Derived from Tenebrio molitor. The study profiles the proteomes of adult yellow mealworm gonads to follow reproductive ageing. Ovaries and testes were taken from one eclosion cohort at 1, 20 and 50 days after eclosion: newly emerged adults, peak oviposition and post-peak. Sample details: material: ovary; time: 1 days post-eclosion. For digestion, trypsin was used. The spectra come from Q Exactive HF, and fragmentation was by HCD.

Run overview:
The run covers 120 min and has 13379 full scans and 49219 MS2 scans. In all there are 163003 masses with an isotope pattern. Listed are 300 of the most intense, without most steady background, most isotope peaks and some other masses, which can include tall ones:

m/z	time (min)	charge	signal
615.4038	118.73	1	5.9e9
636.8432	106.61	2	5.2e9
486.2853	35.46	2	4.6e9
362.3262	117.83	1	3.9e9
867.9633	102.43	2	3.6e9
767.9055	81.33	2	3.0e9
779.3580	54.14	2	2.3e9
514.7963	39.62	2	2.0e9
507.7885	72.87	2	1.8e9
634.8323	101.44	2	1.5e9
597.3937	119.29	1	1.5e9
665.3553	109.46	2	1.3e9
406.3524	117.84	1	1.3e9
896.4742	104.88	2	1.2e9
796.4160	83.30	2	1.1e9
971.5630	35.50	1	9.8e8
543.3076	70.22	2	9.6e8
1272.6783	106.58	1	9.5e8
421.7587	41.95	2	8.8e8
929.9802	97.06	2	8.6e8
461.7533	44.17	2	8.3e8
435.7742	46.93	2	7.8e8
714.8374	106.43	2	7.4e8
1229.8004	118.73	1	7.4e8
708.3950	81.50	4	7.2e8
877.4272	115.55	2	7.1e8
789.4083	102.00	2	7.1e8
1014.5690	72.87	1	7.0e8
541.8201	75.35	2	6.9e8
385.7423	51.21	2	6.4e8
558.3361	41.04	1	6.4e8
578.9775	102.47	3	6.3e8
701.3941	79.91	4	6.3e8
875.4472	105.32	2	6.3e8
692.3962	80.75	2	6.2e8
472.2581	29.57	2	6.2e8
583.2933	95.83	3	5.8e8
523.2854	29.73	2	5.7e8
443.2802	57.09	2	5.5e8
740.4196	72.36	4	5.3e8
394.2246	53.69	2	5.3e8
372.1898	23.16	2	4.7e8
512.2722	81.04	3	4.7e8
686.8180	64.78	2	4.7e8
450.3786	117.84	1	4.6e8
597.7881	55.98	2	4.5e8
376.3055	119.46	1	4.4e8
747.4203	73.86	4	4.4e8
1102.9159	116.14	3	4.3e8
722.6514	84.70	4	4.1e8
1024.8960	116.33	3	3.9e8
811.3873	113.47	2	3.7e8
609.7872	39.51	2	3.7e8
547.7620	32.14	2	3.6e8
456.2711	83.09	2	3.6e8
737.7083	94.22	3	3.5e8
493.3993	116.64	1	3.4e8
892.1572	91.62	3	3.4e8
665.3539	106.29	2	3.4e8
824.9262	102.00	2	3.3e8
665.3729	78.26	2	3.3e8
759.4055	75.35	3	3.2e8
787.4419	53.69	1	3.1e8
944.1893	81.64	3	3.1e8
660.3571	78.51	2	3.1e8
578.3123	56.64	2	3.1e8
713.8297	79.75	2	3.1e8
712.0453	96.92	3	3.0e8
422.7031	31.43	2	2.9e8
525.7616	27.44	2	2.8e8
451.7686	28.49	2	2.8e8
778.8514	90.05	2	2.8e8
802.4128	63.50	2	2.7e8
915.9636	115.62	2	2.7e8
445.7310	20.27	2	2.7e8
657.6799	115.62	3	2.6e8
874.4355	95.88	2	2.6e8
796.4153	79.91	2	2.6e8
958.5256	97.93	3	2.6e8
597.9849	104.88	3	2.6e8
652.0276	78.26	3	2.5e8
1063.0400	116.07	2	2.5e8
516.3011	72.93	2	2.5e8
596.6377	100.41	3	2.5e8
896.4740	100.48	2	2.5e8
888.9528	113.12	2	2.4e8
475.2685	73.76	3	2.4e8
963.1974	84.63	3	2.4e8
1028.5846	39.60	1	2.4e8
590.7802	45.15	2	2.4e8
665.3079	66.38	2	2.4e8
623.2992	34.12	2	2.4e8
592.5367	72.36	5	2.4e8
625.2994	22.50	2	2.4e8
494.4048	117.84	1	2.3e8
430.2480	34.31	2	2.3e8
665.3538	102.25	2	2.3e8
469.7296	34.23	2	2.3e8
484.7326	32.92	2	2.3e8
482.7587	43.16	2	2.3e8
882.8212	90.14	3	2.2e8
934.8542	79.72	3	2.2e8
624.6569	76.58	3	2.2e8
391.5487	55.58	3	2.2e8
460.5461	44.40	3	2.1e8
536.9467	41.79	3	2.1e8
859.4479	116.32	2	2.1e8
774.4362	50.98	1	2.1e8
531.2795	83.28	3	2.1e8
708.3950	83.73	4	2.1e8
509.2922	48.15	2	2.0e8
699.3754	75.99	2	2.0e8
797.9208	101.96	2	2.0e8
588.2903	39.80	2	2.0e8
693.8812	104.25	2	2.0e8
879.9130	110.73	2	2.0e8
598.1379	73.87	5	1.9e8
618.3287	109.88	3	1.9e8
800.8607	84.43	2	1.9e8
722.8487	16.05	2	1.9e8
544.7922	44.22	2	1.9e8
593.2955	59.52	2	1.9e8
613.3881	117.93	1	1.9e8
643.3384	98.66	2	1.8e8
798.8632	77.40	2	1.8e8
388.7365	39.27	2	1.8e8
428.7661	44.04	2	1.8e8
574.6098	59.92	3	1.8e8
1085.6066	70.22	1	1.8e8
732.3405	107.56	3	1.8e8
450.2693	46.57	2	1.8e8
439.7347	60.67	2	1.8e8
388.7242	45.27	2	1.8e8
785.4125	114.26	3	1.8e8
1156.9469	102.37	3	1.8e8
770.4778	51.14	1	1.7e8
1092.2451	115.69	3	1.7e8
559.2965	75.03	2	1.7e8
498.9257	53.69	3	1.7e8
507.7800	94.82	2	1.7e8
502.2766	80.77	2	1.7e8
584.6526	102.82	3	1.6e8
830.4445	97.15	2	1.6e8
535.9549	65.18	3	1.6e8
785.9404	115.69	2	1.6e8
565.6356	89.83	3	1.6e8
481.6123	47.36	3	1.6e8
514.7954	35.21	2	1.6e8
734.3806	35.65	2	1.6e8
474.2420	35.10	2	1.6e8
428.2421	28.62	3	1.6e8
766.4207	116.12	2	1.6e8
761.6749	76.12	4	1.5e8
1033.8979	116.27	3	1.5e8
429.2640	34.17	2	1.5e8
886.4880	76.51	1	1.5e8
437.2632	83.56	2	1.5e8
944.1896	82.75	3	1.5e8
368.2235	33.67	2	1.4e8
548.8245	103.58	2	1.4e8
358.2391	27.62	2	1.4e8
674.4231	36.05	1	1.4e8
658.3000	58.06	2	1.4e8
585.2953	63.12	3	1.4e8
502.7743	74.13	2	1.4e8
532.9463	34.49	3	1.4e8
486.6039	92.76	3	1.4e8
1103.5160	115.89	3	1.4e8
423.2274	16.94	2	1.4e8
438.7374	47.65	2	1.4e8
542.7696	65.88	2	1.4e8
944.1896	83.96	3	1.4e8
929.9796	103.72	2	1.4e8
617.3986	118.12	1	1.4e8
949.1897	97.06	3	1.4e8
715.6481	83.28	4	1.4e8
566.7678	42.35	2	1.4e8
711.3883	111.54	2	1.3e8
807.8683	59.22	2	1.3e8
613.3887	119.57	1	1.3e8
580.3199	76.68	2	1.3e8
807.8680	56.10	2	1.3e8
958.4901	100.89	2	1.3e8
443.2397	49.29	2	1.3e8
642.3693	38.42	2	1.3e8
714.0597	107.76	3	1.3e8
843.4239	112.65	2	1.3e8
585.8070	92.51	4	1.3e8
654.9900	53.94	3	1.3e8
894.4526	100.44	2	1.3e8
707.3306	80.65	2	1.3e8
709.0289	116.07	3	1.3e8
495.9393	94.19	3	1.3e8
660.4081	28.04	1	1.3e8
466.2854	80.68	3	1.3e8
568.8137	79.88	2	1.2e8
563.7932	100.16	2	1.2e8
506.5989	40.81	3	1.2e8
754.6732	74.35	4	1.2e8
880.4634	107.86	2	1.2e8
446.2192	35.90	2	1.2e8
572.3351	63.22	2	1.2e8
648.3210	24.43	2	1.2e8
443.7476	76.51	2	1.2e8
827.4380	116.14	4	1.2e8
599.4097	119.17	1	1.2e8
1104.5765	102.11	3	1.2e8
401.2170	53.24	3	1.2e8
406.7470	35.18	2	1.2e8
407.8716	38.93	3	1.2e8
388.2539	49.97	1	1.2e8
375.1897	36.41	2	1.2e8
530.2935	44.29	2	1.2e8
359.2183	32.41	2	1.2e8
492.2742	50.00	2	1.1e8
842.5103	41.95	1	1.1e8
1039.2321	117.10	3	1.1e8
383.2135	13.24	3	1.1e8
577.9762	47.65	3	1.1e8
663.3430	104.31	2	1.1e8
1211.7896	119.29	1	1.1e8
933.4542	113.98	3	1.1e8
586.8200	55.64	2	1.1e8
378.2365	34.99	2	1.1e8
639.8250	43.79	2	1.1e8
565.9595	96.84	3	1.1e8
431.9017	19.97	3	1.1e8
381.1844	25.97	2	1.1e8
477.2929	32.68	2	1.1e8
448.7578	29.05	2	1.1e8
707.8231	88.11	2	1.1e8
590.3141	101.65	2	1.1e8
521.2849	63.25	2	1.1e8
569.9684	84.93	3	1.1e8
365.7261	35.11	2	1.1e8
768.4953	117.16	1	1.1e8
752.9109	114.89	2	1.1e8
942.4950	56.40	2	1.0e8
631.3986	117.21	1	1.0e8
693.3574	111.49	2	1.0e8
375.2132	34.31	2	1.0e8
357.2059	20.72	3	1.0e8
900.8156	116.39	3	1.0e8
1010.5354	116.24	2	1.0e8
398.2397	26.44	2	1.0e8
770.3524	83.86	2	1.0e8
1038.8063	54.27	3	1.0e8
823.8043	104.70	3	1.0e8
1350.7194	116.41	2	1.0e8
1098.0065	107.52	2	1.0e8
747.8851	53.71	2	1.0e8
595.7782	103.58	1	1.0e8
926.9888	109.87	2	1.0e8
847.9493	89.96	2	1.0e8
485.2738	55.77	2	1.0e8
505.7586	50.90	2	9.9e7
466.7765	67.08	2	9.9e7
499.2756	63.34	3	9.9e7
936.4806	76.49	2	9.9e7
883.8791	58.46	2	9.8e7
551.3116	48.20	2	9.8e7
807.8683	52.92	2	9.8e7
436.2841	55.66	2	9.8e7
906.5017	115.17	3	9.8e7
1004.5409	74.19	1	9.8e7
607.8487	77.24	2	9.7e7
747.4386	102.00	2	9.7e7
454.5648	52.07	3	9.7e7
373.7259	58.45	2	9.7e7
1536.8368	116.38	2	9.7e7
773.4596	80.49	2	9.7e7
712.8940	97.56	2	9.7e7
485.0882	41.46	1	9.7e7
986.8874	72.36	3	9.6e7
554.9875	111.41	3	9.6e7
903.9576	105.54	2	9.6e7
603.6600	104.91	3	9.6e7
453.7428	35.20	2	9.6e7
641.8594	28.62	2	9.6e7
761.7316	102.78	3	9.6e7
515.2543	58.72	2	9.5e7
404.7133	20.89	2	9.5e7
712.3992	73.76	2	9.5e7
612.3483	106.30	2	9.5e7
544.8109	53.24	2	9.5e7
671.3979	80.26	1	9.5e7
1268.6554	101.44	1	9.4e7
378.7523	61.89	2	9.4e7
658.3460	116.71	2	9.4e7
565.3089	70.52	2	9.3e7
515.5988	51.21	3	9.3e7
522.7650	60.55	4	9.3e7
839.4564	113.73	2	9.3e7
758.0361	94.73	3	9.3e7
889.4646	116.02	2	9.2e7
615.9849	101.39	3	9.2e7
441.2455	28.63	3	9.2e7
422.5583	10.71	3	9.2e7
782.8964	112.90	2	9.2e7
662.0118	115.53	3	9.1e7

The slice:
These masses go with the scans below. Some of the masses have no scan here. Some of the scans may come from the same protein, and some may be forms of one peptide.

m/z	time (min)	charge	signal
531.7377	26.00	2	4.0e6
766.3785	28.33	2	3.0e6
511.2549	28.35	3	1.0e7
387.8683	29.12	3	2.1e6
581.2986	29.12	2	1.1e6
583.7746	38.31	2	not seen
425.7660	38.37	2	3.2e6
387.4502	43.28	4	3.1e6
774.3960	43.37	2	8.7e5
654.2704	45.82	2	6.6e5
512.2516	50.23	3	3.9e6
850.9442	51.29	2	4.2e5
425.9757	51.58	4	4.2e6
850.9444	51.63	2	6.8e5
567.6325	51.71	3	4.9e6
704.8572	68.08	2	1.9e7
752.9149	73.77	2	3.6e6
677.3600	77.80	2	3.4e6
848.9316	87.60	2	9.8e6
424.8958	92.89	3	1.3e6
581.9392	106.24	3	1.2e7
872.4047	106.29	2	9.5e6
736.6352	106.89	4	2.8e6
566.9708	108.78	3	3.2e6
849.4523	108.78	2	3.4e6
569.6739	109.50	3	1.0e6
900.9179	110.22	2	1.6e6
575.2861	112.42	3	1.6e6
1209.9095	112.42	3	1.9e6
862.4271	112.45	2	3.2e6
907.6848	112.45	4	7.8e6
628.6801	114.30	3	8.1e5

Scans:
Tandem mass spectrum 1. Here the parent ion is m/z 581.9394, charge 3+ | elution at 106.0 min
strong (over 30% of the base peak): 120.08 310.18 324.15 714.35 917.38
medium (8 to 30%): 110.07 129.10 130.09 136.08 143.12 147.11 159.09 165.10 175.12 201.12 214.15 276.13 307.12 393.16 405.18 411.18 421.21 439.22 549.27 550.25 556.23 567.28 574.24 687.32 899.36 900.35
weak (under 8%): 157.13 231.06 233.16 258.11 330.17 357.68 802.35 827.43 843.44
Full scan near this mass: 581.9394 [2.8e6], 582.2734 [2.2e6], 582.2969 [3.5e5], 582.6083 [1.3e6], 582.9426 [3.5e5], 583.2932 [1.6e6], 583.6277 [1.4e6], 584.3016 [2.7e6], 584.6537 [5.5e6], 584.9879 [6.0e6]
What each peak is: 110.07 = H immonium, 120.08 = F immonium, 129.10 = y(1)-H2O, 130.09 = y(1)-NH3, 136.08 = Y immonium, 147.11 = y(1), 159.09 = W immonium, 231.06 = int. DD, 258.11 = int. QE, 276.13 = int. FQ, 310.18 = y(2), 324.15 = b(2), 357.68 = y(5) 2+, 393.16 = b(3)-H2O, 405.18 = int. FQE, 411.18 = b(3), 439.22 = y(3), 549.27 = y(4)-H2O, 550.25 = y(4)-NH3, 556.23 = b(4)-H2O, 567.28 = y(4), 574.24 = b(4), 687.32 = b(5), 714.35 = y(5), 802.35 = b(6), 827.43 = y(6), 899.36 = b(7)-H2O, 917.38 = b(7)
Candidates, best first:
  WHSYIDDIFQEYK (98%)
Protein: tyrosinase (PPO, L7US91)

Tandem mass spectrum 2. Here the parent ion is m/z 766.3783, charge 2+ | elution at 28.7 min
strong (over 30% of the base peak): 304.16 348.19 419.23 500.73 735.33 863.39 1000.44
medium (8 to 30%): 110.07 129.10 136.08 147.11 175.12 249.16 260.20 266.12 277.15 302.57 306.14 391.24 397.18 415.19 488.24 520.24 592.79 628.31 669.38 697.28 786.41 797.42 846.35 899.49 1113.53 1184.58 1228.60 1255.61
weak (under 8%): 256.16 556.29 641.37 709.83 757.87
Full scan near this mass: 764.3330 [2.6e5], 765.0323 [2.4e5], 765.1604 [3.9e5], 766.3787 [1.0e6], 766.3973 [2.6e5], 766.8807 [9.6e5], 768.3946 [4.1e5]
What each peak is: 110.07 = H immonium, 136.08 = Y immonium, 175.12 = y(1), 249.16 = a(2), 256.16 = int. AAI, 266.12 = int. HQ, 277.15 = b(2), 304.16 = y(2), 306.14 = int. YAA, 348.19 = b(3), 391.24 = a(4), 419.23 = b(4), 500.73 = y(9) 2+, 520.24 = y(4), 592.79 = y(11) 2+, 628.31 = y(12) 2+, 669.38 = b(6), 709.83 = y(13) 2+, 735.33 = y(7), 757.87 = precursor-NH3 2+, 797.42 = b(7), 846.35 = y(8)-NH3, 863.39 = y(8), 1000.44 = y(9), 1113.53 = y(10), 1184.58 = y(11), 1228.60 = b(12), 1255.61 = y(12)
Candidates, best first:
  IYAAIHQGSATDER (99%)
Protein: tyrosinase (PPO, L7US91)

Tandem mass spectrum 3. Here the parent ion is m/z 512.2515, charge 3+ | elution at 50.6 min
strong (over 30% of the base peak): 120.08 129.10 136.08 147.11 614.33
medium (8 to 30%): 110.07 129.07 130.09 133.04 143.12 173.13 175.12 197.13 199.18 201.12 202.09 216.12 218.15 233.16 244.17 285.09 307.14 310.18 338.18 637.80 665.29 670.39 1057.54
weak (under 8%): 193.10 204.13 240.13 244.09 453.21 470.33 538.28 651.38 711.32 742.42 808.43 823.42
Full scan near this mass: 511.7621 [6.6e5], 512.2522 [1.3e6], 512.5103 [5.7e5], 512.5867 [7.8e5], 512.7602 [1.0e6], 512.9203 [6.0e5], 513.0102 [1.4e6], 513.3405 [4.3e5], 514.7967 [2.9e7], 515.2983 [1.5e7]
What each peak is: 120.08 = F immonium, 129.10 = y(1)-H2O, 130.09 = y(1)-NH3, 133.04 = C(cam) immonium, 147.11 = y(1), 233.16 = a(2), 307.14 = y(2), 614.33 = y(5), 637.80 = y(11) 2+, 742.42 = y(6), 1057.54 = y(9)
Candidates, best first:
  IFGC[Carbamidomethyl]GEEKPPIC[Carbamidomethyl]K (99%)
Protein: Uncharacterized protein (GEV33_011350, A0A8J6HBU5)

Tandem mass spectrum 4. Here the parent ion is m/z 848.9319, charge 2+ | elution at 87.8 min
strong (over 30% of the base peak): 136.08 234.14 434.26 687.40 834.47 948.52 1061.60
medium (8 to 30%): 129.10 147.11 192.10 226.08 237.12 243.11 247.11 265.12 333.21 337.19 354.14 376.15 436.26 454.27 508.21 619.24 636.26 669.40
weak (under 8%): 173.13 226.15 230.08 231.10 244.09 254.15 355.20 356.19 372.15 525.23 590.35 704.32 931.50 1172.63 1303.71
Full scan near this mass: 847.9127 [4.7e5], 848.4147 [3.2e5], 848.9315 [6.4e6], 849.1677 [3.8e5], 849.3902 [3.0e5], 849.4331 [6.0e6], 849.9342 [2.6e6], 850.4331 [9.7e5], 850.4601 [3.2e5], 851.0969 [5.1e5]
What each peak is: 129.10 = y(1)-H2O, 136.08 = Y immonium, 147.11 = y(1), 226.08 = int. EN-H2O, 231.10 = int. TE, 234.14 = y(2), 237.12 = a(2), 243.11 = int. NQ, 244.09 = int. EN, 247.11 = b(2)-H2O, 254.15 = int. PGV, 265.12 = b(2), 333.21 = y(3), 354.14 = int. ENQ-H2O, 355.20 = int. PGVT, 356.19 = int. NQL, 372.15 = int. ENQ, 376.15 = b(3)-H2O, 434.26 = y(4), 454.27 = int. PGVTV, 508.21 = b(4), 590.35 = y(6), 619.24 = b(5)-NH3, 636.26 = b(5), 669.40 = y(7)-H2O, 687.40 = y(7), 834.47 = y(8), 931.50 = y(9)-NH3, 948.52 = y(9), 1061.60 = y(10), 1172.63 = y(11)-NH3, 1303.71 = y(12)
Candidates, best first:
  YTENQLNFPGVTVSK (99%)
Protein: tyrosinase (PPO, L7US91)

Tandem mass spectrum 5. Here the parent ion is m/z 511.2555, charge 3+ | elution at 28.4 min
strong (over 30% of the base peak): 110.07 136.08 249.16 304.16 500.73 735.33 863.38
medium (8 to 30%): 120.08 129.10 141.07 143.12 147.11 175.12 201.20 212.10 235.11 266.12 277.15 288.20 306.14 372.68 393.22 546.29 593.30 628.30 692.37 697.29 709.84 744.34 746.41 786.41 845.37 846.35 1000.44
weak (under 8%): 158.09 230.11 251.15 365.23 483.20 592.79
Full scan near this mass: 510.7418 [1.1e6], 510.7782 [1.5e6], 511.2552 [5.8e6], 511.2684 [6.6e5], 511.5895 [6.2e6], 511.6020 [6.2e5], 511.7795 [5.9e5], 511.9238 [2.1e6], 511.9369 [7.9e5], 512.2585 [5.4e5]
The same neutral mass as scan 2, in a different charge state and at about the same time. The peaks in common include scan 2's y(2), y(7), y(8), y(9), y(9) 2+, y(11) 2+, y(12) 2+ and y(13) 2+.
What each peak is: 110.07 = H immonium, 136.08 = Y immonium, 158.09 = y(1)-NH3, 175.12 = y(1), 235.11 = int. YA, 249.16 = a(2), 251.15 = int. IH, 266.12 = int. HQ, 277.15 = b(2), 304.16 = y(2), 306.14 = int. YAA, 393.22 = int. AAIH, 500.73 = y(9) 2+, 592.79 = y(11) 2+, 628.30 = y(12) 2+, 709.84 = y(13) 2+, 735.33 = y(7), 845.37 = y(8)-H2O, 846.35 = y(8)-NH3, 863.38 = y(8), 1000.44 = y(9)
Candidates, best first:
  IYAAIHQGSATDER (99%)
Protein: tyrosinase (PPO, L7US91)

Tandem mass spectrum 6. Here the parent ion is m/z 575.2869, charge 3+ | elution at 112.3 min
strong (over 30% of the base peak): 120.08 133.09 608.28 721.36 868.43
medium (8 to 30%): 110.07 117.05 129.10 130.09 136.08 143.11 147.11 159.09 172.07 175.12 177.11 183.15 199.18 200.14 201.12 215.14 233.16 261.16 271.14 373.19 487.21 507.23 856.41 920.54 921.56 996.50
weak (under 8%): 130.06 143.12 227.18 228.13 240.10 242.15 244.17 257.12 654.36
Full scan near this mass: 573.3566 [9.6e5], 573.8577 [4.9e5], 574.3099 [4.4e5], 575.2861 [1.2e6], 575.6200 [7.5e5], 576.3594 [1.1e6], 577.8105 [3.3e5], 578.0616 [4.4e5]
What each peak is: 120.08 = F immonium, 172.07 = b(2), 175.12 = y(1), 215.14 = int. TL, 233.16 = int. FL-CO, 242.15 = int. LQ, 257.12 = int. QQ, 261.16 = int. FL, 271.14 = b(3), 487.21 = b(5), 507.23 = y(4), 608.28 = y(5), 721.36 = y(6), 856.41 = b(8), 868.43 = y(7), 996.50 = y(8)
Candidates, best first:
  NGVDTLQQFLTSNMR (99%)
Protein: tyrosinase (PPO, L7US91)

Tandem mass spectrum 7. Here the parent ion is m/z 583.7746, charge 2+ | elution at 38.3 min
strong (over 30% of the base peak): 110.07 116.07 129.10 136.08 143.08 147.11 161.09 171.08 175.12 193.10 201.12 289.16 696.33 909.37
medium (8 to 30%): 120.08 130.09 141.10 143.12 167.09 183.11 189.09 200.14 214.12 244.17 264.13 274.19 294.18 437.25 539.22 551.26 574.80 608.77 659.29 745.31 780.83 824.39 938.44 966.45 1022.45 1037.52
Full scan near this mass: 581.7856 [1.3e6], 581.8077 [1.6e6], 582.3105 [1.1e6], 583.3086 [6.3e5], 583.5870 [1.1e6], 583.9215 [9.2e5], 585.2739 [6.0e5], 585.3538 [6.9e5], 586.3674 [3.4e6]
What each peak is: 136.08 = Y immonium, 175.12 = y(1), 201.12 = a(2), 274.19 = y(2), 437.25 = y(3), 696.33 = y(6), 824.39 = y(7), 938.44 = y(8)
Candidates, best first:
  DLNQGSDYVR (99%)
Protein: Alpha-amylase (P56634)

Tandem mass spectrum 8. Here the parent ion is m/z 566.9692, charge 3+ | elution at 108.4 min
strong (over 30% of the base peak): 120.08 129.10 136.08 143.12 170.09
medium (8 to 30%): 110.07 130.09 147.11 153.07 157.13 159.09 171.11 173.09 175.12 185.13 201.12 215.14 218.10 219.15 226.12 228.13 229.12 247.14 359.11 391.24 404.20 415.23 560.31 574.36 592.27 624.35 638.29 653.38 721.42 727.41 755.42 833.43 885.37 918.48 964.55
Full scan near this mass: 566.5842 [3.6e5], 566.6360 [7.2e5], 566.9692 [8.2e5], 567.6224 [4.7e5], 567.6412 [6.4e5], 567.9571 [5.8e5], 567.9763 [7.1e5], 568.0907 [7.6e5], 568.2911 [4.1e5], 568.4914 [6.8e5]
What each peak is: 120.08 = F immonium, 129.10 = y(1)-H2O, 130.09 = y(1)-NH3, 147.11 = y(1), 218.10 = a(2), 574.36 = y(5), 653.38 = y(11) 2+, 721.42 = y(6), 964.55 = y(8)
Candidates, best first:
  NMFVELDKFTVNLK with an M+1 precursor (90%)
Protein: tyrosinase (PPO, L7US91)

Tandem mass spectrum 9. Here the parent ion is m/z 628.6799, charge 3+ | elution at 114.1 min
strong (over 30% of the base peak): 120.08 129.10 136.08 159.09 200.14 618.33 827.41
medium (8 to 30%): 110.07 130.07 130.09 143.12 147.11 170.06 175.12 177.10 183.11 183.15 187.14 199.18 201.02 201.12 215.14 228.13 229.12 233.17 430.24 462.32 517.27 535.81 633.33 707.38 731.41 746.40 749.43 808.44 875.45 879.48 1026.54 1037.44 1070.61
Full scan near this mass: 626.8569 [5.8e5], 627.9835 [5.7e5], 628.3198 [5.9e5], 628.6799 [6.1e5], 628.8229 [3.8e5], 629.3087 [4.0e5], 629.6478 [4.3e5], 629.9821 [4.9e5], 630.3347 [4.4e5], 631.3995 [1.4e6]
What each peak is: 110.07 = H immonium, 120.08 = F immonium, 129.10 = y(1)-H2O, 130.09 = y(1)-NH3, 147.11 = y(1), 633.33 = y(6), 731.41 = b(7)-H2O, 746.40 = y(7), 749.43 = b(7), 808.44 = y(15)-H2O 2+, 875.45 = y(8), 879.48 = b(8)-NH3
Candidates, best first:
  IHLGLSQFLELGNLDSK (90%)
Protein: GDP-mannose 4,6-dehydratase (GEV33_013915, A0A8J6H7P6)

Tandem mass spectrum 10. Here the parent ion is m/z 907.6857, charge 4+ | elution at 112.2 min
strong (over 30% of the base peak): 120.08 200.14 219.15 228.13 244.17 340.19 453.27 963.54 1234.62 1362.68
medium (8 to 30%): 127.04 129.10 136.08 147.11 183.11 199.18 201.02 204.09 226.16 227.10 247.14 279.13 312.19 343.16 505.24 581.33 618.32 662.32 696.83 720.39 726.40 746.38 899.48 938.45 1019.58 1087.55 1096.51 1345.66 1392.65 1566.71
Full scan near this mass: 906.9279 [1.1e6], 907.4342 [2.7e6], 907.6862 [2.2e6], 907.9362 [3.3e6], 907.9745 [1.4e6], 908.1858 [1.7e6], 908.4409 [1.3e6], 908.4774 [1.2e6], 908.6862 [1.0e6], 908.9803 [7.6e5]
What each peak is: 120.08 = F immonium, 129.10 = y(1)-H2O, 147.11 = y(1), 200.14 = a(2), 226.16 = y(2)-H2O, 228.13 = b(2), 244.17 = y(2), 343.16 = b(3), 662.32 = b(12) 2+, 720.39 = int. PQHMLI, 963.54 = y(8), 1566.71 = y(13)-NH3
Candidates, best first:
  NLDLNRPQGGEELAQFNFC[Carbamidomethyl]GC[Carbamidomethyl]GWPQHMLIPK with an M+1 precursor (55%)
Protein: tyrosinase (PPO, L7US91), if the peptide is right

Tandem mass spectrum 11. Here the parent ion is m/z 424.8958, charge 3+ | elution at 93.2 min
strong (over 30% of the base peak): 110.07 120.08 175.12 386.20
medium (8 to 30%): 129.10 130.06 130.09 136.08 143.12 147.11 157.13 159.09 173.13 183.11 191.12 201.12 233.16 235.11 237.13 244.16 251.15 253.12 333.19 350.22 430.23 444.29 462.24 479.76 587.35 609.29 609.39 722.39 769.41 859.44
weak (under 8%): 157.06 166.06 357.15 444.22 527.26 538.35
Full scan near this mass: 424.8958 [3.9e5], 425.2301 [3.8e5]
What each peak is: 110.07 = H immonium, 120.08 = F immonium, 129.10 = y(1)-H2O, 130.09 = y(1)-NH3, 147.11 = y(1), 159.09 = W immonium, 173.13 = int. SI-CO, 183.11 = int. SI-H2O, 201.12 = int. SI, 237.13 = int. VH, 251.15 = int. HL, 333.19 = y(2), 350.22 = int. IVH, 430.23 = y(6) 2+, 444.22 = y(3)-H2O, 462.24 = y(3), 479.76 = y(7) 2+, 527.26 = int. HLFE, 722.39 = y(5), 859.44 = y(6)
Candidates, best first:
  NSIVHLFEWK (99%)
Protein: Alpha-amylase (P56634)

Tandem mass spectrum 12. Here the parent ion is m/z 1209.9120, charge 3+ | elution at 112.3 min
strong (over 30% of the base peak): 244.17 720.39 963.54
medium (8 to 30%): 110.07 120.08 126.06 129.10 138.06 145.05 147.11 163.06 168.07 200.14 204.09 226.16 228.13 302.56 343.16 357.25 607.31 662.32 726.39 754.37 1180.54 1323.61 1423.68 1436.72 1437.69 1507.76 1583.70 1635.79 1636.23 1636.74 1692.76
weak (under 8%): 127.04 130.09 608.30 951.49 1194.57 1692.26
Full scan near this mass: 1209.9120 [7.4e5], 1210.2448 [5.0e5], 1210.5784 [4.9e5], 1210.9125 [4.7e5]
What each peak is: 110.07 = H immonium, 120.08 = F immonium, 129.10 = y(1)-H2O, 130.09 = y(1)-NH3, 147.11 = y(1), 200.14 = a(2), 226.16 = y(2)-H2O, 228.13 = b(2), 244.17 = y(2), 343.16 = b(3), 357.25 = y(3), 662.32 = b(12) 2+, 720.39 = int. PQHMLI, 726.39 = b(6), 754.37 = b(14) 2+, 951.49 = b(8), 963.54 = y(8), 1194.57 = b(11), 1323.61 = b(12), 1423.68 = y(12), 1436.72 = b(13), 1507.76 = b(14), 1583.70 = y(13), 1635.79 = b(15), 1692.26 = b(29) 2+, 1692.76 = b(29) 2+ isotope
Candidates, best first:
  NLDLNRPQGGEELAQFNFC[Carbamidomethyl]GC[Carbamidomethyl]GWPQHMLIPK with an M+1 precursor (95%)
Protein: tyrosinase (PPO, L7US91)

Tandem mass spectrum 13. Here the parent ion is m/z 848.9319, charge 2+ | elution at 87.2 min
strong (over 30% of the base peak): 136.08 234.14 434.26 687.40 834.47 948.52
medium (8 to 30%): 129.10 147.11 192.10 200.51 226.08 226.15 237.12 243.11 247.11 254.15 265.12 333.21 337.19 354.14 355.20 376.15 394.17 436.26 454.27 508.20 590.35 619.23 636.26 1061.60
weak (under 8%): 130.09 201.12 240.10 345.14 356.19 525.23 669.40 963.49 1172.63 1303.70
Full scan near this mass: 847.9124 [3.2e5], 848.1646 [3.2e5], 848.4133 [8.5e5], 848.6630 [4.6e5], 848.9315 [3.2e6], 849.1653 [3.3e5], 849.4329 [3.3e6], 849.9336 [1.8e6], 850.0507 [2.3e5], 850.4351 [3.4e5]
The same precursor as scan 4. Recurring here: scan 4's y(3), y(4), y(6), y(7), y(8), y(9), y(10) and y(12).
What each peak is: 129.10 = y(1)-H2O, 130.09 = y(1)-NH3, 136.08 = Y immonium, 147.11 = y(1), 201.12 = int. VT, 234.14 = y(2), 237.12 = a(2), 243.11 = int. NQ, 247.11 = b(2)-H2O, 254.15 = int. PGV, 265.12 = b(2), 333.21 = y(3), 345.14 = int. TEN, 355.20 = int. PGVT, 356.19 = int. NQL, 376.15 = b(3)-H2O, 434.26 = y(4), 454.27 = int. PGVTV, 508.20 = b(4), 590.35 = y(6), 619.23 = b(5)-NH3, 636.26 = b(5), 669.40 = y(7)-H2O, 687.40 = y(7), 834.47 = y(8), 948.52 = y(9), 1061.60 = y(10), 1172.63 = y(11)-NH3, 1303.70 = y(12)
Candidates, best first:
  YTENQLNFPGVTVSK (99%)
Protein: tyrosinase (PPO, L7US91)

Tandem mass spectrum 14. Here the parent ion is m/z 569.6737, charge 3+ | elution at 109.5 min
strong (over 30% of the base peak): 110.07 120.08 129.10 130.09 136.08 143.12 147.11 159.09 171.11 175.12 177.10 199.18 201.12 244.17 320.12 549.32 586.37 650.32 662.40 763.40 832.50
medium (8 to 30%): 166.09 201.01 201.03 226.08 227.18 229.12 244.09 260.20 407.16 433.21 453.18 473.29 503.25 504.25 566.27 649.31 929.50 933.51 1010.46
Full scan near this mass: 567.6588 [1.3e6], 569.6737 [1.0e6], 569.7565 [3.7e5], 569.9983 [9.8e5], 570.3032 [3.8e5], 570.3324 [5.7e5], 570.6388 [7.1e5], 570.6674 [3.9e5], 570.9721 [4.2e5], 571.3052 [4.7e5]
What each peak is: 110.07 = H immonium, 129.10 = y(1)-H2O, 130.09 = y(1)-NH3, 147.11 = y(1), 199.18 = a(2), 227.18 = b(2), 260.20 = y(2)
Candidates, best first:
  IIAVETLTHINELLK (60%)
Protein: Armadillo repeat-containing protein 6 (GEV33_013417, A0A8J6H8J5), if the peptide is right

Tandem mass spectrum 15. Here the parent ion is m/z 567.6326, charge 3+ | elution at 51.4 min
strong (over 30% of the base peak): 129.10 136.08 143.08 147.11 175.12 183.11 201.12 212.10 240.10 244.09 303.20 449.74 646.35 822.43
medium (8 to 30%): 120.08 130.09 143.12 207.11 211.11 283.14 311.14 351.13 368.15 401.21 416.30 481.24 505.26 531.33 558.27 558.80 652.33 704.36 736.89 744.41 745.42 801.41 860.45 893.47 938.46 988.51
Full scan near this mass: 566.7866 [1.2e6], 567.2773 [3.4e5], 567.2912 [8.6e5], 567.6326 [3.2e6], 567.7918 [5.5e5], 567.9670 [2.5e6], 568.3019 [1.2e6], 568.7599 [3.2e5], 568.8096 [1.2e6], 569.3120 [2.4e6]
What each peak is: 175.12 = y(1), 201.12 = a(2), 211.11 = b(2)-H2O, 416.30 = y(3), 531.33 = y(4), 646.35 = y(5), 736.89 = y(12) 2+, 745.42 = y(6), 860.45 = y(7), 938.46 = b(8)-H2O, 988.51 = y(8)
Candidates, best first:
  EVDQIKQDVDDLKR (99%)
Protein: tyrosinase (PPO, L7US91)

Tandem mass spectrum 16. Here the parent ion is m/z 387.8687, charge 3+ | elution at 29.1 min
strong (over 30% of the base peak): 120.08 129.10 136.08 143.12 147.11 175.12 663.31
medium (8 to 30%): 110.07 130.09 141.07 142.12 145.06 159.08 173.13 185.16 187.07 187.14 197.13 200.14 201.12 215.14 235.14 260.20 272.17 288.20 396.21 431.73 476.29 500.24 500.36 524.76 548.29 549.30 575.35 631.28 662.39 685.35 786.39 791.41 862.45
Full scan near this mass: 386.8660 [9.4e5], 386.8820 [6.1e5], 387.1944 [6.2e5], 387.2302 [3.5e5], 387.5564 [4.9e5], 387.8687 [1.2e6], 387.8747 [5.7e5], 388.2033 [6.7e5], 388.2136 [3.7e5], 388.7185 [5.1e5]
What each peak is: 143.12 = a(2), 175.12 = y(1), 396.21 = y(6) 2+, 431.73 = y(7) 2+, 524.76 = y(9) 2+, 548.29 = y(4), 663.31 = y(5), 791.41 = y(6), 862.45 = y(7)
Candidates, best first:
  IGEAKDELMR (99%)
Protein: small monomeric GTPase (GEV33_007323, A0A8J6LD47)

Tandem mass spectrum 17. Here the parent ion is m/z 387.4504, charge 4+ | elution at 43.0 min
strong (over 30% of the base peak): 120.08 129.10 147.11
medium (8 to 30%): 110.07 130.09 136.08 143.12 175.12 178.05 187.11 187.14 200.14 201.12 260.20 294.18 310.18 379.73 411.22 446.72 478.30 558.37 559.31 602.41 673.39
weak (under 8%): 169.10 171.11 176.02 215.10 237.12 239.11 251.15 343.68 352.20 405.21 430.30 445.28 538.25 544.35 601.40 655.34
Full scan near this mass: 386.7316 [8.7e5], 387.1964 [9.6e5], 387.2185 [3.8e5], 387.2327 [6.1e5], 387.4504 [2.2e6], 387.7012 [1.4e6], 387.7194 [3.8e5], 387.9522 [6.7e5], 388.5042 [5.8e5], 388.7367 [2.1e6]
What each peak is: 110.07 = H immonium, 120.08 = F immonium, 129.10 = y(1)-H2O, 130.09 = y(1)-NH3, 136.08 = Y immonium, 147.11 = y(1), 239.11 = int. TH, 251.15 = int. HL, 310.18 = y(2), 352.20 = int. THL, 411.22 = y(3), 446.72 = b(7) 2+, 655.34 = y(5)
Candidates, best first:
  FTHLQHQPFTYK (80%)
Protein: tyrosinase (PPO, L7US91), if the peptide is right

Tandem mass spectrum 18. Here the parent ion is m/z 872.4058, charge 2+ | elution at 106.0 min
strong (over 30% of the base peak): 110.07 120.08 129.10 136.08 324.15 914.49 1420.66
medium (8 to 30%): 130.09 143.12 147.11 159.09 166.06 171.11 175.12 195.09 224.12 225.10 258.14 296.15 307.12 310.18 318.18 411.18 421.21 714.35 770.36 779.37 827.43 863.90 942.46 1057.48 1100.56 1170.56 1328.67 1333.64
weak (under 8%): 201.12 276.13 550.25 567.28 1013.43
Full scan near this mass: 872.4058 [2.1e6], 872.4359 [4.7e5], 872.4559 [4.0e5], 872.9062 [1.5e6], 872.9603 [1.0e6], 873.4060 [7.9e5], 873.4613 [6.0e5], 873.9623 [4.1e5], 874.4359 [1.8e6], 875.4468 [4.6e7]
Same neutral mass as scan 1, in a different charge state and at about the same time. Shared peaks include that scan's b(2), b(3), y(1), y(2), y(4), y(5) and y(6).
What each peak is: 110.07 = H immonium, 120.08 = F immonium, 129.10 = y(1)-H2O, 130.09 = y(1)-NH3, 136.08 = Y immonium, 147.11 = y(1), 159.09 = W immonium, 225.10 = int. HS, 276.13 = int. FQ, 296.15 = a(2), 310.18 = y(2), 324.15 = b(2), 411.18 = b(3), 421.21 = y(3)-H2O, 550.25 = y(4)-NH3, 567.28 = y(4), 714.35 = y(5), 770.36 = y(12)-H2O 2+, 779.37 = y(12) 2+, 827.43 = y(6), 863.90 = precursor-NH3 2+, 942.46 = y(7), 1057.48 = y(8), 1170.56 = y(9), 1333.64 = y(10), 1420.66 = y(11)
Candidates, best first:
  WHSYIDDIFQEYK (99%)
Protein: tyrosinase (PPO, L7US91)

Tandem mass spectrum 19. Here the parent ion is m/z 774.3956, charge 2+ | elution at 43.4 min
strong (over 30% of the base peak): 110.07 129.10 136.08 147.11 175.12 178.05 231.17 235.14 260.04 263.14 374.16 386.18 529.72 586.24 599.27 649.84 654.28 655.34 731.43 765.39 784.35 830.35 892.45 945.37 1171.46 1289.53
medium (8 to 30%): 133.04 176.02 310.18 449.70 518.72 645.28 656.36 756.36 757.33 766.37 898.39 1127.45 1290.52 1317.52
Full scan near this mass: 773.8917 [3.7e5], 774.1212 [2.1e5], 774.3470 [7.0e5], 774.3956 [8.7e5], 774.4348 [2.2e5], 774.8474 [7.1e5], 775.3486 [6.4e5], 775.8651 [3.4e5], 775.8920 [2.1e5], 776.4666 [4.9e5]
What each peak is: 110.07 = H immonium, 129.10 = y(1)-H2O, 136.08 = Y immonium, 147.11 = y(1), 310.18 = y(2), 386.18 = b(3), 649.84 = y(10) 2+, 655.34 = y(5), 892.45 = b(7)
Candidates, best first:
  FTHLQHQPFTYK with an M+1 precursor (80%)
Protein: tyrosinase (PPO, L7US91), if the peptide is right

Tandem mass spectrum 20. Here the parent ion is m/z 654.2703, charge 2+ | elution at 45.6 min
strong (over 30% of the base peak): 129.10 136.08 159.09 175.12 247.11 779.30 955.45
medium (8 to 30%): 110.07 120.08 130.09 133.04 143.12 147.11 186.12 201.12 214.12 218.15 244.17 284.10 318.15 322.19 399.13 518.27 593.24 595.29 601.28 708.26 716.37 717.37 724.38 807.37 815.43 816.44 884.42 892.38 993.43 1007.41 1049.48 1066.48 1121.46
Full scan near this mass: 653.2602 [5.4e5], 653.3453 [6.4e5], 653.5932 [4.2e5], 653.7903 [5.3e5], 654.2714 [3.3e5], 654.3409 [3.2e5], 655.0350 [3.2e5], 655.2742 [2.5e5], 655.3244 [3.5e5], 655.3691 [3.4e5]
What each peak is: 133.04 = C(cam) immonium, 159.09 = W immonium, 175.12 = y(1), 284.10 = b(2)-NH3, 399.13 = b(3)-NH3, 593.24 = y(4), 708.26 = y(5), 779.30 = y(6), 892.38 = y(7), 1007.41 = y(8), 1121.46 = y(9)
Candidates, best first:
  WNDIADEC[Carbamidomethyl]ER (99%)
Protein: Alpha-amylase (P56634)

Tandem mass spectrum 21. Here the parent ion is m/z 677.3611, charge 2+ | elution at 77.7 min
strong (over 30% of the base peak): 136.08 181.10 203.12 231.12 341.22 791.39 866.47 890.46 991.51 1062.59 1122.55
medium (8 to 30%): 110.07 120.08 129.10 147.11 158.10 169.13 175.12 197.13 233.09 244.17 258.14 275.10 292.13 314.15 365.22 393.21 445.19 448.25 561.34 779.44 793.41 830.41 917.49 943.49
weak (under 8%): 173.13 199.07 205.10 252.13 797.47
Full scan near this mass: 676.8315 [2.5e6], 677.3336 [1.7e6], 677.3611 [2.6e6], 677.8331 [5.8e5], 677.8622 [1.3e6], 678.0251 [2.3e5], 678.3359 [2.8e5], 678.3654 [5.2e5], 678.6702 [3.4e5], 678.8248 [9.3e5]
What each peak is: 136.08 = Y immonium, 175.12 = y(1), 275.10 = b(2)-NH3, 292.13 = b(2), 341.22 = int. IIN, 779.44 = y(6), 866.47 = y(7), 1062.59 = y(9)
Candidates, best first:
  YQPVSYIINTR (80%)
Protein: Alpha-amylase (P56634), if the peptide is right
Looks chimeric with: MVMTVDDITATR, 2+, precursor 676.83. Ions: 231.12 = b(2), 448.25 = y(4), 561.34 = y(5), 791.39 = y(7), 890.46 = y(8), 991.51 = y(9), 1122.55 = y(10)

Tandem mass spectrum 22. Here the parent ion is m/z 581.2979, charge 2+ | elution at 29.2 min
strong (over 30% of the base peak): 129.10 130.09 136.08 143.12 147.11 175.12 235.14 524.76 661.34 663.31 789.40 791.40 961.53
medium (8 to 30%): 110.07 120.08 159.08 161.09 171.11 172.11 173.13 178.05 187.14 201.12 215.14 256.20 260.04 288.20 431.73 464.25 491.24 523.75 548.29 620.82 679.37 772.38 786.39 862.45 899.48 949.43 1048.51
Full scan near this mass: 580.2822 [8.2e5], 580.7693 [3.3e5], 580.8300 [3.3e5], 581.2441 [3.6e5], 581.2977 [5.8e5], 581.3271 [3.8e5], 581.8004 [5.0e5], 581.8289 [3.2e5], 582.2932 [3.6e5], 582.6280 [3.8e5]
The same neutral mass as scan 16, at another charge and at about the same time. The peaks in common include that scan's y(1), y(4), y(5), y(6), y(7), y(7) 2+ and y(9) 2+.
What each peak is: 143.12 = a(2), 171.11 = b(2), 175.12 = y(1), 431.73 = y(7) 2+, 524.76 = y(9) 2+, 548.29 = y(4), 663.31 = y(5), 791.40 = y(6), 862.45 = y(7), 1048.51 = y(9)
Candidates, best first:
  IGEAKDELMR (99%)
Protein: small monomeric GTPase (GEV33_007323, A0A8J6LD47)

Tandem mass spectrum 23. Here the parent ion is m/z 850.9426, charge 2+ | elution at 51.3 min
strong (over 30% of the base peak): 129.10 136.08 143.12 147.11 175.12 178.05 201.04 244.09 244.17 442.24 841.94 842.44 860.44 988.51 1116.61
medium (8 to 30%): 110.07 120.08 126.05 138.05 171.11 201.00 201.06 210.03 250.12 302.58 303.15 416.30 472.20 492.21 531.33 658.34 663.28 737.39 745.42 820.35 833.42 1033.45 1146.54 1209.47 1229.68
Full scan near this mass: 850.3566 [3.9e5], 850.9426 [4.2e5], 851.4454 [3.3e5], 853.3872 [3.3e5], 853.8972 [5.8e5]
The same neutral mass as scan 15, at another charge and at about the same time. Recurring here: scan 15's y(1), y(3), y(4), y(6), y(7) and y(8).
What each peak is: 175.12 = y(1), 416.30 = y(3), 472.20 = b(4), 531.33 = y(4), 745.42 = y(6), 841.94 = precursor-H2O 2+, 842.44 = precursor-NH3 2+, 860.44 = y(7), 988.51 = y(8), 1116.61 = y(9), 1229.68 = y(10)
Candidates, best first:
  EVDQIKQDVDDLKR (99%)
Protein: tyrosinase (PPO, L7US91)

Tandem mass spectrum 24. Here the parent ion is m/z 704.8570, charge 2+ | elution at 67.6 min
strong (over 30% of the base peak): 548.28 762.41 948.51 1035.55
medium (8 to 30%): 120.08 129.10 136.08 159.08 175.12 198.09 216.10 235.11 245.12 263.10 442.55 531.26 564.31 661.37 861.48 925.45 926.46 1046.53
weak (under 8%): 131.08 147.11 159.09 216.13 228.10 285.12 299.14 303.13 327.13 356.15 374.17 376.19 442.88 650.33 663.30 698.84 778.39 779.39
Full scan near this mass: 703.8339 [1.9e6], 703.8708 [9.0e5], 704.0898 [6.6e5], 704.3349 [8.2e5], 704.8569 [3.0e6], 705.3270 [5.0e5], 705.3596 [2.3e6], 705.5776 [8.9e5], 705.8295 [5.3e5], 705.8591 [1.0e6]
What each peak is: 120.08 = F immonium, 131.08 = a(2), 159.08 = b(2), 175.12 = y(1), 198.09 = int. SQ-H2O, 216.10 = int. SQ, 228.10 = b(3)-H2O, 285.12 = int. SSQ-H2O, 303.13 = int. SSQ, 356.15 = b(4)-H2O, 374.17 = b(4), 531.26 = y(4)-NH3, 548.28 = y(4), 661.37 = y(5), 762.41 = y(6), 861.48 = y(7), 948.51 = y(8), 1035.55 = y(9)
Candidates, best first:
  ASSQSSVTIPFER (99%)
Protein: tyrosinase (PPO, L7US91)

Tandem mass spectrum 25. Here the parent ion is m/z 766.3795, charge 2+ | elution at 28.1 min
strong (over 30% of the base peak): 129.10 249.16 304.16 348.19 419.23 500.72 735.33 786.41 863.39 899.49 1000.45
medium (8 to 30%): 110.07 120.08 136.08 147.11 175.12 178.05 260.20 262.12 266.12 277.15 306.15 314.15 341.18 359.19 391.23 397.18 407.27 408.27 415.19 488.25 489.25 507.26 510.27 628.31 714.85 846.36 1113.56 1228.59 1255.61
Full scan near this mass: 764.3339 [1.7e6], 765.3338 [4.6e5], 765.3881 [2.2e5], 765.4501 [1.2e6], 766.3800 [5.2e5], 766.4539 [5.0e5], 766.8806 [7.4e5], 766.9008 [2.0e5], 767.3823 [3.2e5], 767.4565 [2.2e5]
The same neutral mass as scan 5, at another charge and at about the same time. The peaks in common include that scan's b(2), y(1), y(2), y(7), y(8), y(9), y(9) 2+ and y(12) 2+.
What each peak is: 110.07 = H immonium, 136.08 = Y immonium, 175.12 = y(1), 249.16 = a(2), 266.12 = int. HQ, 277.15 = b(2), 304.16 = y(2), 306.15 = int. YAA, 348.19 = b(3), 391.23 = a(4), 419.23 = b(4), 500.72 = y(9) 2+, 628.31 = y(12) 2+, 735.33 = y(7), 846.36 = y(8)-NH3, 863.39 = y(8), 1000.45 = y(9), 1113.56 = b(11), 1228.59 = b(12), 1255.61 = y(12)
Candidates, best first:
  IYAAIHQGSATDER (99%)
Protein: tyrosinase (PPO, L7US91)

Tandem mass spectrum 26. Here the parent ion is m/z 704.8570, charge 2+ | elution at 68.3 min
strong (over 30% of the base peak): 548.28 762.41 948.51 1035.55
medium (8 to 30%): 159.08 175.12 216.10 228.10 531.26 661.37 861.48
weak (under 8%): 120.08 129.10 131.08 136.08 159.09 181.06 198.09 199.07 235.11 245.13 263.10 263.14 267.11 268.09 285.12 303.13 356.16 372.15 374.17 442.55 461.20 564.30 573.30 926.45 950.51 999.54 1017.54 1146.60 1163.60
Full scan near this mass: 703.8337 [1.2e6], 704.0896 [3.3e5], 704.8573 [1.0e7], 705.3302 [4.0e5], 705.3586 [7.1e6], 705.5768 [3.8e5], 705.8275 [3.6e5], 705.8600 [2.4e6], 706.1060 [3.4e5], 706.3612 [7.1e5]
The same precursor as scan 24. The peaks in common include scan 24's b(4), y(1), y(4), y(5), y(6), y(7), y(8) and y(9).
What each peak is: 120.08 = F immonium, 131.08 = a(2), 159.08 = b(2), 175.12 = y(1), 198.09 = int. SQ-H2O, 216.10 = int. SQ, 228.10 = b(3)-H2O, 285.12 = int. SSQ-H2O, 303.13 = int. SSQ, 356.16 = b(4)-H2O, 374.17 = b(4), 461.20 = b(5), 531.26 = y(4)-NH3, 548.28 = y(4), 573.30 = y(10)-H2O 2+, 661.37 = y(5), 762.41 = y(6), 861.48 = y(7), 948.51 = y(8), 1017.54 = y(9)-H2O, 1035.55 = y(9), 1163.60 = y(10)
Candidates, best first:
  ASSQSSVTIPFER (99%)
Protein: tyrosinase (PPO, L7US91)

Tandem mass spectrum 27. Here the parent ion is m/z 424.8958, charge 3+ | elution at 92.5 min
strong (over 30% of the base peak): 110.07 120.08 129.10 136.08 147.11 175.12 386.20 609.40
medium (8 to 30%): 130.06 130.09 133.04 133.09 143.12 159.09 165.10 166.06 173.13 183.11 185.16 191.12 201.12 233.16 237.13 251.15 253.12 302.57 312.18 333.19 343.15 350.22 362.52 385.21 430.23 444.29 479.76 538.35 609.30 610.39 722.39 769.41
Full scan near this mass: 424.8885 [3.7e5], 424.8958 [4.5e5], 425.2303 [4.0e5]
The same precursor as scan 11. The peaks in common include scan 11's y(1), y(2), y(5), y(6) 2+ and y(7) 2+.
What each peak is: 110.07 = H immonium, 120.08 = F immonium, 129.10 = y(1)-H2O, 130.09 = y(1)-NH3, 147.11 = y(1), 159.09 = W immonium, 333.19 = y(2), 350.22 = int. IVH, 430.23 = y(6) 2+, 479.76 = y(7) 2+, 609.30 = y(4), 722.39 = y(5)
Candidates, best first:
  NSIVHLFEWK (99%)
Protein: Alpha-amylase (P56634)

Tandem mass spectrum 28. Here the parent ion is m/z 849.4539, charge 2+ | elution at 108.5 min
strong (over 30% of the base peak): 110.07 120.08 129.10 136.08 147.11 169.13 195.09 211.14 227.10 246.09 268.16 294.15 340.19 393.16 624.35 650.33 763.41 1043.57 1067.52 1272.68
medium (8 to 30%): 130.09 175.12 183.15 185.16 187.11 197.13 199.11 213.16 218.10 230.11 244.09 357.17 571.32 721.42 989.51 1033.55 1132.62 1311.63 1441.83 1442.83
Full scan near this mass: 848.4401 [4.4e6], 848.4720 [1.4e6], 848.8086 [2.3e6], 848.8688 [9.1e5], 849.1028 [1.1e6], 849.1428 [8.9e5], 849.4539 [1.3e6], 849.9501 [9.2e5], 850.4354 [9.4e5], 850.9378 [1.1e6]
What each peak is: 120.08 = F immonium, 129.10 = y(1)-H2O, 130.09 = y(1)-NH3, 147.11 = y(1), 218.10 = a(2), 246.09 = b(2), 393.16 = b(3), 721.42 = y(6)
Candidates, best first:
  NMFVELDKFTVNLK (55%)
Protein: tyrosinase (PPO, L7US91), if the peptide is right

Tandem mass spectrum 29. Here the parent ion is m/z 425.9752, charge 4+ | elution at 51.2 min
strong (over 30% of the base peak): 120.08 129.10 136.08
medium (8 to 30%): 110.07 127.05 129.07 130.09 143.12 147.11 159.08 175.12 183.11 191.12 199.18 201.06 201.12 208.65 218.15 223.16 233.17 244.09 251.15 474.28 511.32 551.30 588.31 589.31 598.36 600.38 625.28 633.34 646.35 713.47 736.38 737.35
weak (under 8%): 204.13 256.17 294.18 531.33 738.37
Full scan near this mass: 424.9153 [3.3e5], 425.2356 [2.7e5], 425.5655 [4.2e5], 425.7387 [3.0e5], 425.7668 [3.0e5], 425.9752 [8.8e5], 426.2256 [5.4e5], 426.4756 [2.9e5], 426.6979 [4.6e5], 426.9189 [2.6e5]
The same neutral mass as scan 15, at another charge and at about the same time. Recurring here: that scan's y(1), y(4) and y(5).
What each peak is: 175.12 = y(1), 201.12 = a(2), 208.65 = y(3) 2+, 531.33 = y(4), 646.35 = y(5)
Candidates, best first:
  EVDQIKQDVDDLKR (90%)
Protein: tyrosinase (PPO, L7US91)

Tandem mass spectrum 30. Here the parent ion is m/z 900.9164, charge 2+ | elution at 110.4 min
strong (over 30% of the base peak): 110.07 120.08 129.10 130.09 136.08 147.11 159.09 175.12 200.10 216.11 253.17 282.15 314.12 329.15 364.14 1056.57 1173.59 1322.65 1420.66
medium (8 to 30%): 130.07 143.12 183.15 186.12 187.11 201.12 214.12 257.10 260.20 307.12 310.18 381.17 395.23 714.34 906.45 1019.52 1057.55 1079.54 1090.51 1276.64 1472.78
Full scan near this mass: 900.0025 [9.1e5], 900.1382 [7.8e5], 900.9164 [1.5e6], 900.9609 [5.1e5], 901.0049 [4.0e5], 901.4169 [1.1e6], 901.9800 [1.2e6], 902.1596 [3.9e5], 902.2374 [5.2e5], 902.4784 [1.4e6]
What each peak is: 110.07 = H immonium, 120.08 = F immonium, 129.10 = y(1)-H2O, 130.09 = y(1)-NH3, 136.08 = Y immonium, 147.11 = y(1), 159.09 = W immonium, 216.11 = a(1), 310.18 = y(2), 381.17 = b(2), 714.34 = y(5), 1420.66 = y(11)
Candidates, best first:
  [Carbamidomethyl]-WHSYIDDIFQEYK (25%)
  WH[Carbamidomethyl]SYIDDIFQEYK (15%)
Positional isomers that this scan does not fully resolve.
Protein: tyrosinase (PPO, L7US91), if the peptide is right

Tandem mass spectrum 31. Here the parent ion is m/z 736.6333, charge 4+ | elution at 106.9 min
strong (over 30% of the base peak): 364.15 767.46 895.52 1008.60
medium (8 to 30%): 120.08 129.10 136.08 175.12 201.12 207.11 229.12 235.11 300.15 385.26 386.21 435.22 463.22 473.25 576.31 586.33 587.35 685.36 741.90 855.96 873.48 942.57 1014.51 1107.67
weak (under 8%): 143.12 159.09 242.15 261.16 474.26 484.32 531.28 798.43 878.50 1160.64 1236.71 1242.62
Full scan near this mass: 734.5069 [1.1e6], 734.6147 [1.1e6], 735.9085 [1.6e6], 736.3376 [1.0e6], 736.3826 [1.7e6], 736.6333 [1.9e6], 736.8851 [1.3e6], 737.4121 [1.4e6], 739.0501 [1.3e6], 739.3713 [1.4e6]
What each peak is: no assignments
Candidates, best first: no confident match

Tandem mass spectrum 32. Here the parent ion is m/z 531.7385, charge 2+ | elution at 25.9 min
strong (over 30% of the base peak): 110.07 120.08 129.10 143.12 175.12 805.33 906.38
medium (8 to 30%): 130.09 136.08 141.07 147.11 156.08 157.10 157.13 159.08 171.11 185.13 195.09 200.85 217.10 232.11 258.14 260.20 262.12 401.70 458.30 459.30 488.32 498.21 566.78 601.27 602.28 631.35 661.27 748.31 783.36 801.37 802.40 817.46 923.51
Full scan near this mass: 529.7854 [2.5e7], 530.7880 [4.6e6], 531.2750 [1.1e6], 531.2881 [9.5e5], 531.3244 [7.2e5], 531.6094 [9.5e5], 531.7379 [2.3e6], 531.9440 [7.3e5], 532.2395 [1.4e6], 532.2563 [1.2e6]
What each peak is: 129.10 = a(2), 136.08 = Y immonium, 157.10 = b(2), 175.12 = y(1), 258.14 = b(3), 498.21 = y(3), 661.27 = y(4), 748.31 = y(5), 805.33 = y(6), 906.38 = y(7)
Candidates, best first:
  GVTGSYYC[Carbamidomethyl]R (99%)
Protein: Uncharacterized protein (GEV33_011350, A0A8J6HBU5)

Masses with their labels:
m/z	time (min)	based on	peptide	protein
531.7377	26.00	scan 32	GVTGSYYC[Carbamidomethyl]R	Uncharacterized protein (A0A8J6HBU5)
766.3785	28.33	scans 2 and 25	IYAAIHQGSATDER	PPO
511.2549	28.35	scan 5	IYAAIHQGSATDER	PPO
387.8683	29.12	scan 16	IGEAKDELMR	small monomeric GTPase (A0A8J6LD47)
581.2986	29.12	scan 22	IGEAKDELMR	small monomeric GTPase (A0A8J6LD47)
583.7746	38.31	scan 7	DLNQGSDYVR	Alpha-amylase (P56634)
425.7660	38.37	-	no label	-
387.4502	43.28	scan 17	FTHLQHQPFTYK (uncertain)	PPO, if the peptide is right
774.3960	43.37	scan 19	FTHLQHQPFTYK with an M+1 precursor (uncertain)	PPO, if the peptide is right
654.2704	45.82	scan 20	WNDIADEC[Carbamidomethyl]ER	Alpha-amylase (P56634)
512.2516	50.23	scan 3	IFGC[Carbamidomethyl]GEEKPPIC[Carbamidomethyl]K	Uncharacterized protein (A0A8J6HBU5)
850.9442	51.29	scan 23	EVDQIKQDVDDLKR	PPO
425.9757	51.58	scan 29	EVDQIKQDVDDLKR	PPO
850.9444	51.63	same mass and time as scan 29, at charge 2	EVDQIKQDVDDLKR	PPO
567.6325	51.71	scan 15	EVDQIKQDVDDLKR	PPO
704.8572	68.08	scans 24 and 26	ASSQSSVTIPFER	PPO
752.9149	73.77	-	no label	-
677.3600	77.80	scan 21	YQPVSYIINTR (uncertain)	Alpha-amylase (P56634), if the peptide is right
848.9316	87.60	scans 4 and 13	YTENQLNFPGVTVSK	PPO
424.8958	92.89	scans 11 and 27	NSIVHLFEWK	Alpha-amylase (P56634)
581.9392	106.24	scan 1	WHSYIDDIFQEYK	PPO
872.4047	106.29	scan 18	WHSYIDDIFQEYK	PPO
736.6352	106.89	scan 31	no label	-
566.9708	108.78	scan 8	NMFVELDKFTVNLK with an M+1 precursor	PPO
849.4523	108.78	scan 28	NMFVELDKFTVNLK (uncertain)	PPO, if the peptide is right
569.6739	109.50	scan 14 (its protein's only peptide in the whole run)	IIAVETLTHINELLK (uncertain)	Armadillo repeat-containing protein 6 (A0A8J6H8J5), if the peptide is right (rests on one peptide)
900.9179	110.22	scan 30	[Carbamidomethyl]-WHSYIDDIFQEYK (only a guess)	PPO, if the peptide is right
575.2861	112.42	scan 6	NGVDTLQQFLTSNMR	PPO
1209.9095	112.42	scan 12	NLDLNRPQGGEELAQFNFC[Carbamidomethyl]GC[Carbamidomethyl]GWPQHMLIPK with an M+1 precursor	PPO
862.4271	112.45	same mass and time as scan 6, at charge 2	NGVDTLQQFLTSNMR	PPO
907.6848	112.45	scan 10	NLDLNRPQGGEELAQFNFC[Carbamidomethyl]GC[Carbamidomethyl]GWPQHMLIPK with an M+1 precursor (uncertain)	PPO, if the peptide is right
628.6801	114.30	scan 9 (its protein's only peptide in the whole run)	IHLGLSQFLELGNLDSK	GDP-mannose 4,6-dehydratase (A0A8J6H7P6) (rests on one peptide)

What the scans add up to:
- Scans 1, 2, 4, 5, 6, 8, 12, 13, 15, 18, 23, 24, 25, 26 and 29: 8 peptides of tyrosinase (PPO, L7US91). These scans cover residues 298-311, 316-329, 403-415, 421-435, 523-536, 545-557, 561-591 and 651-665 of its 684 residues. Scans 10, 17, 19, 28 and 30 may belong here too.
- Scans 3 and 32: 2 peptides of Uncharacterized protein (GEV33_011350, A0A8J6HBU5). These scans cover residues 186-194 and 201-213 of its 359 residues.
- Scans 7, 11, 20 and 27: 3 peptides of Alpha-amylase (P56634). These scans cover residues 11-30 and 155-164 of its 471 residues. Scan 21 may belong here too.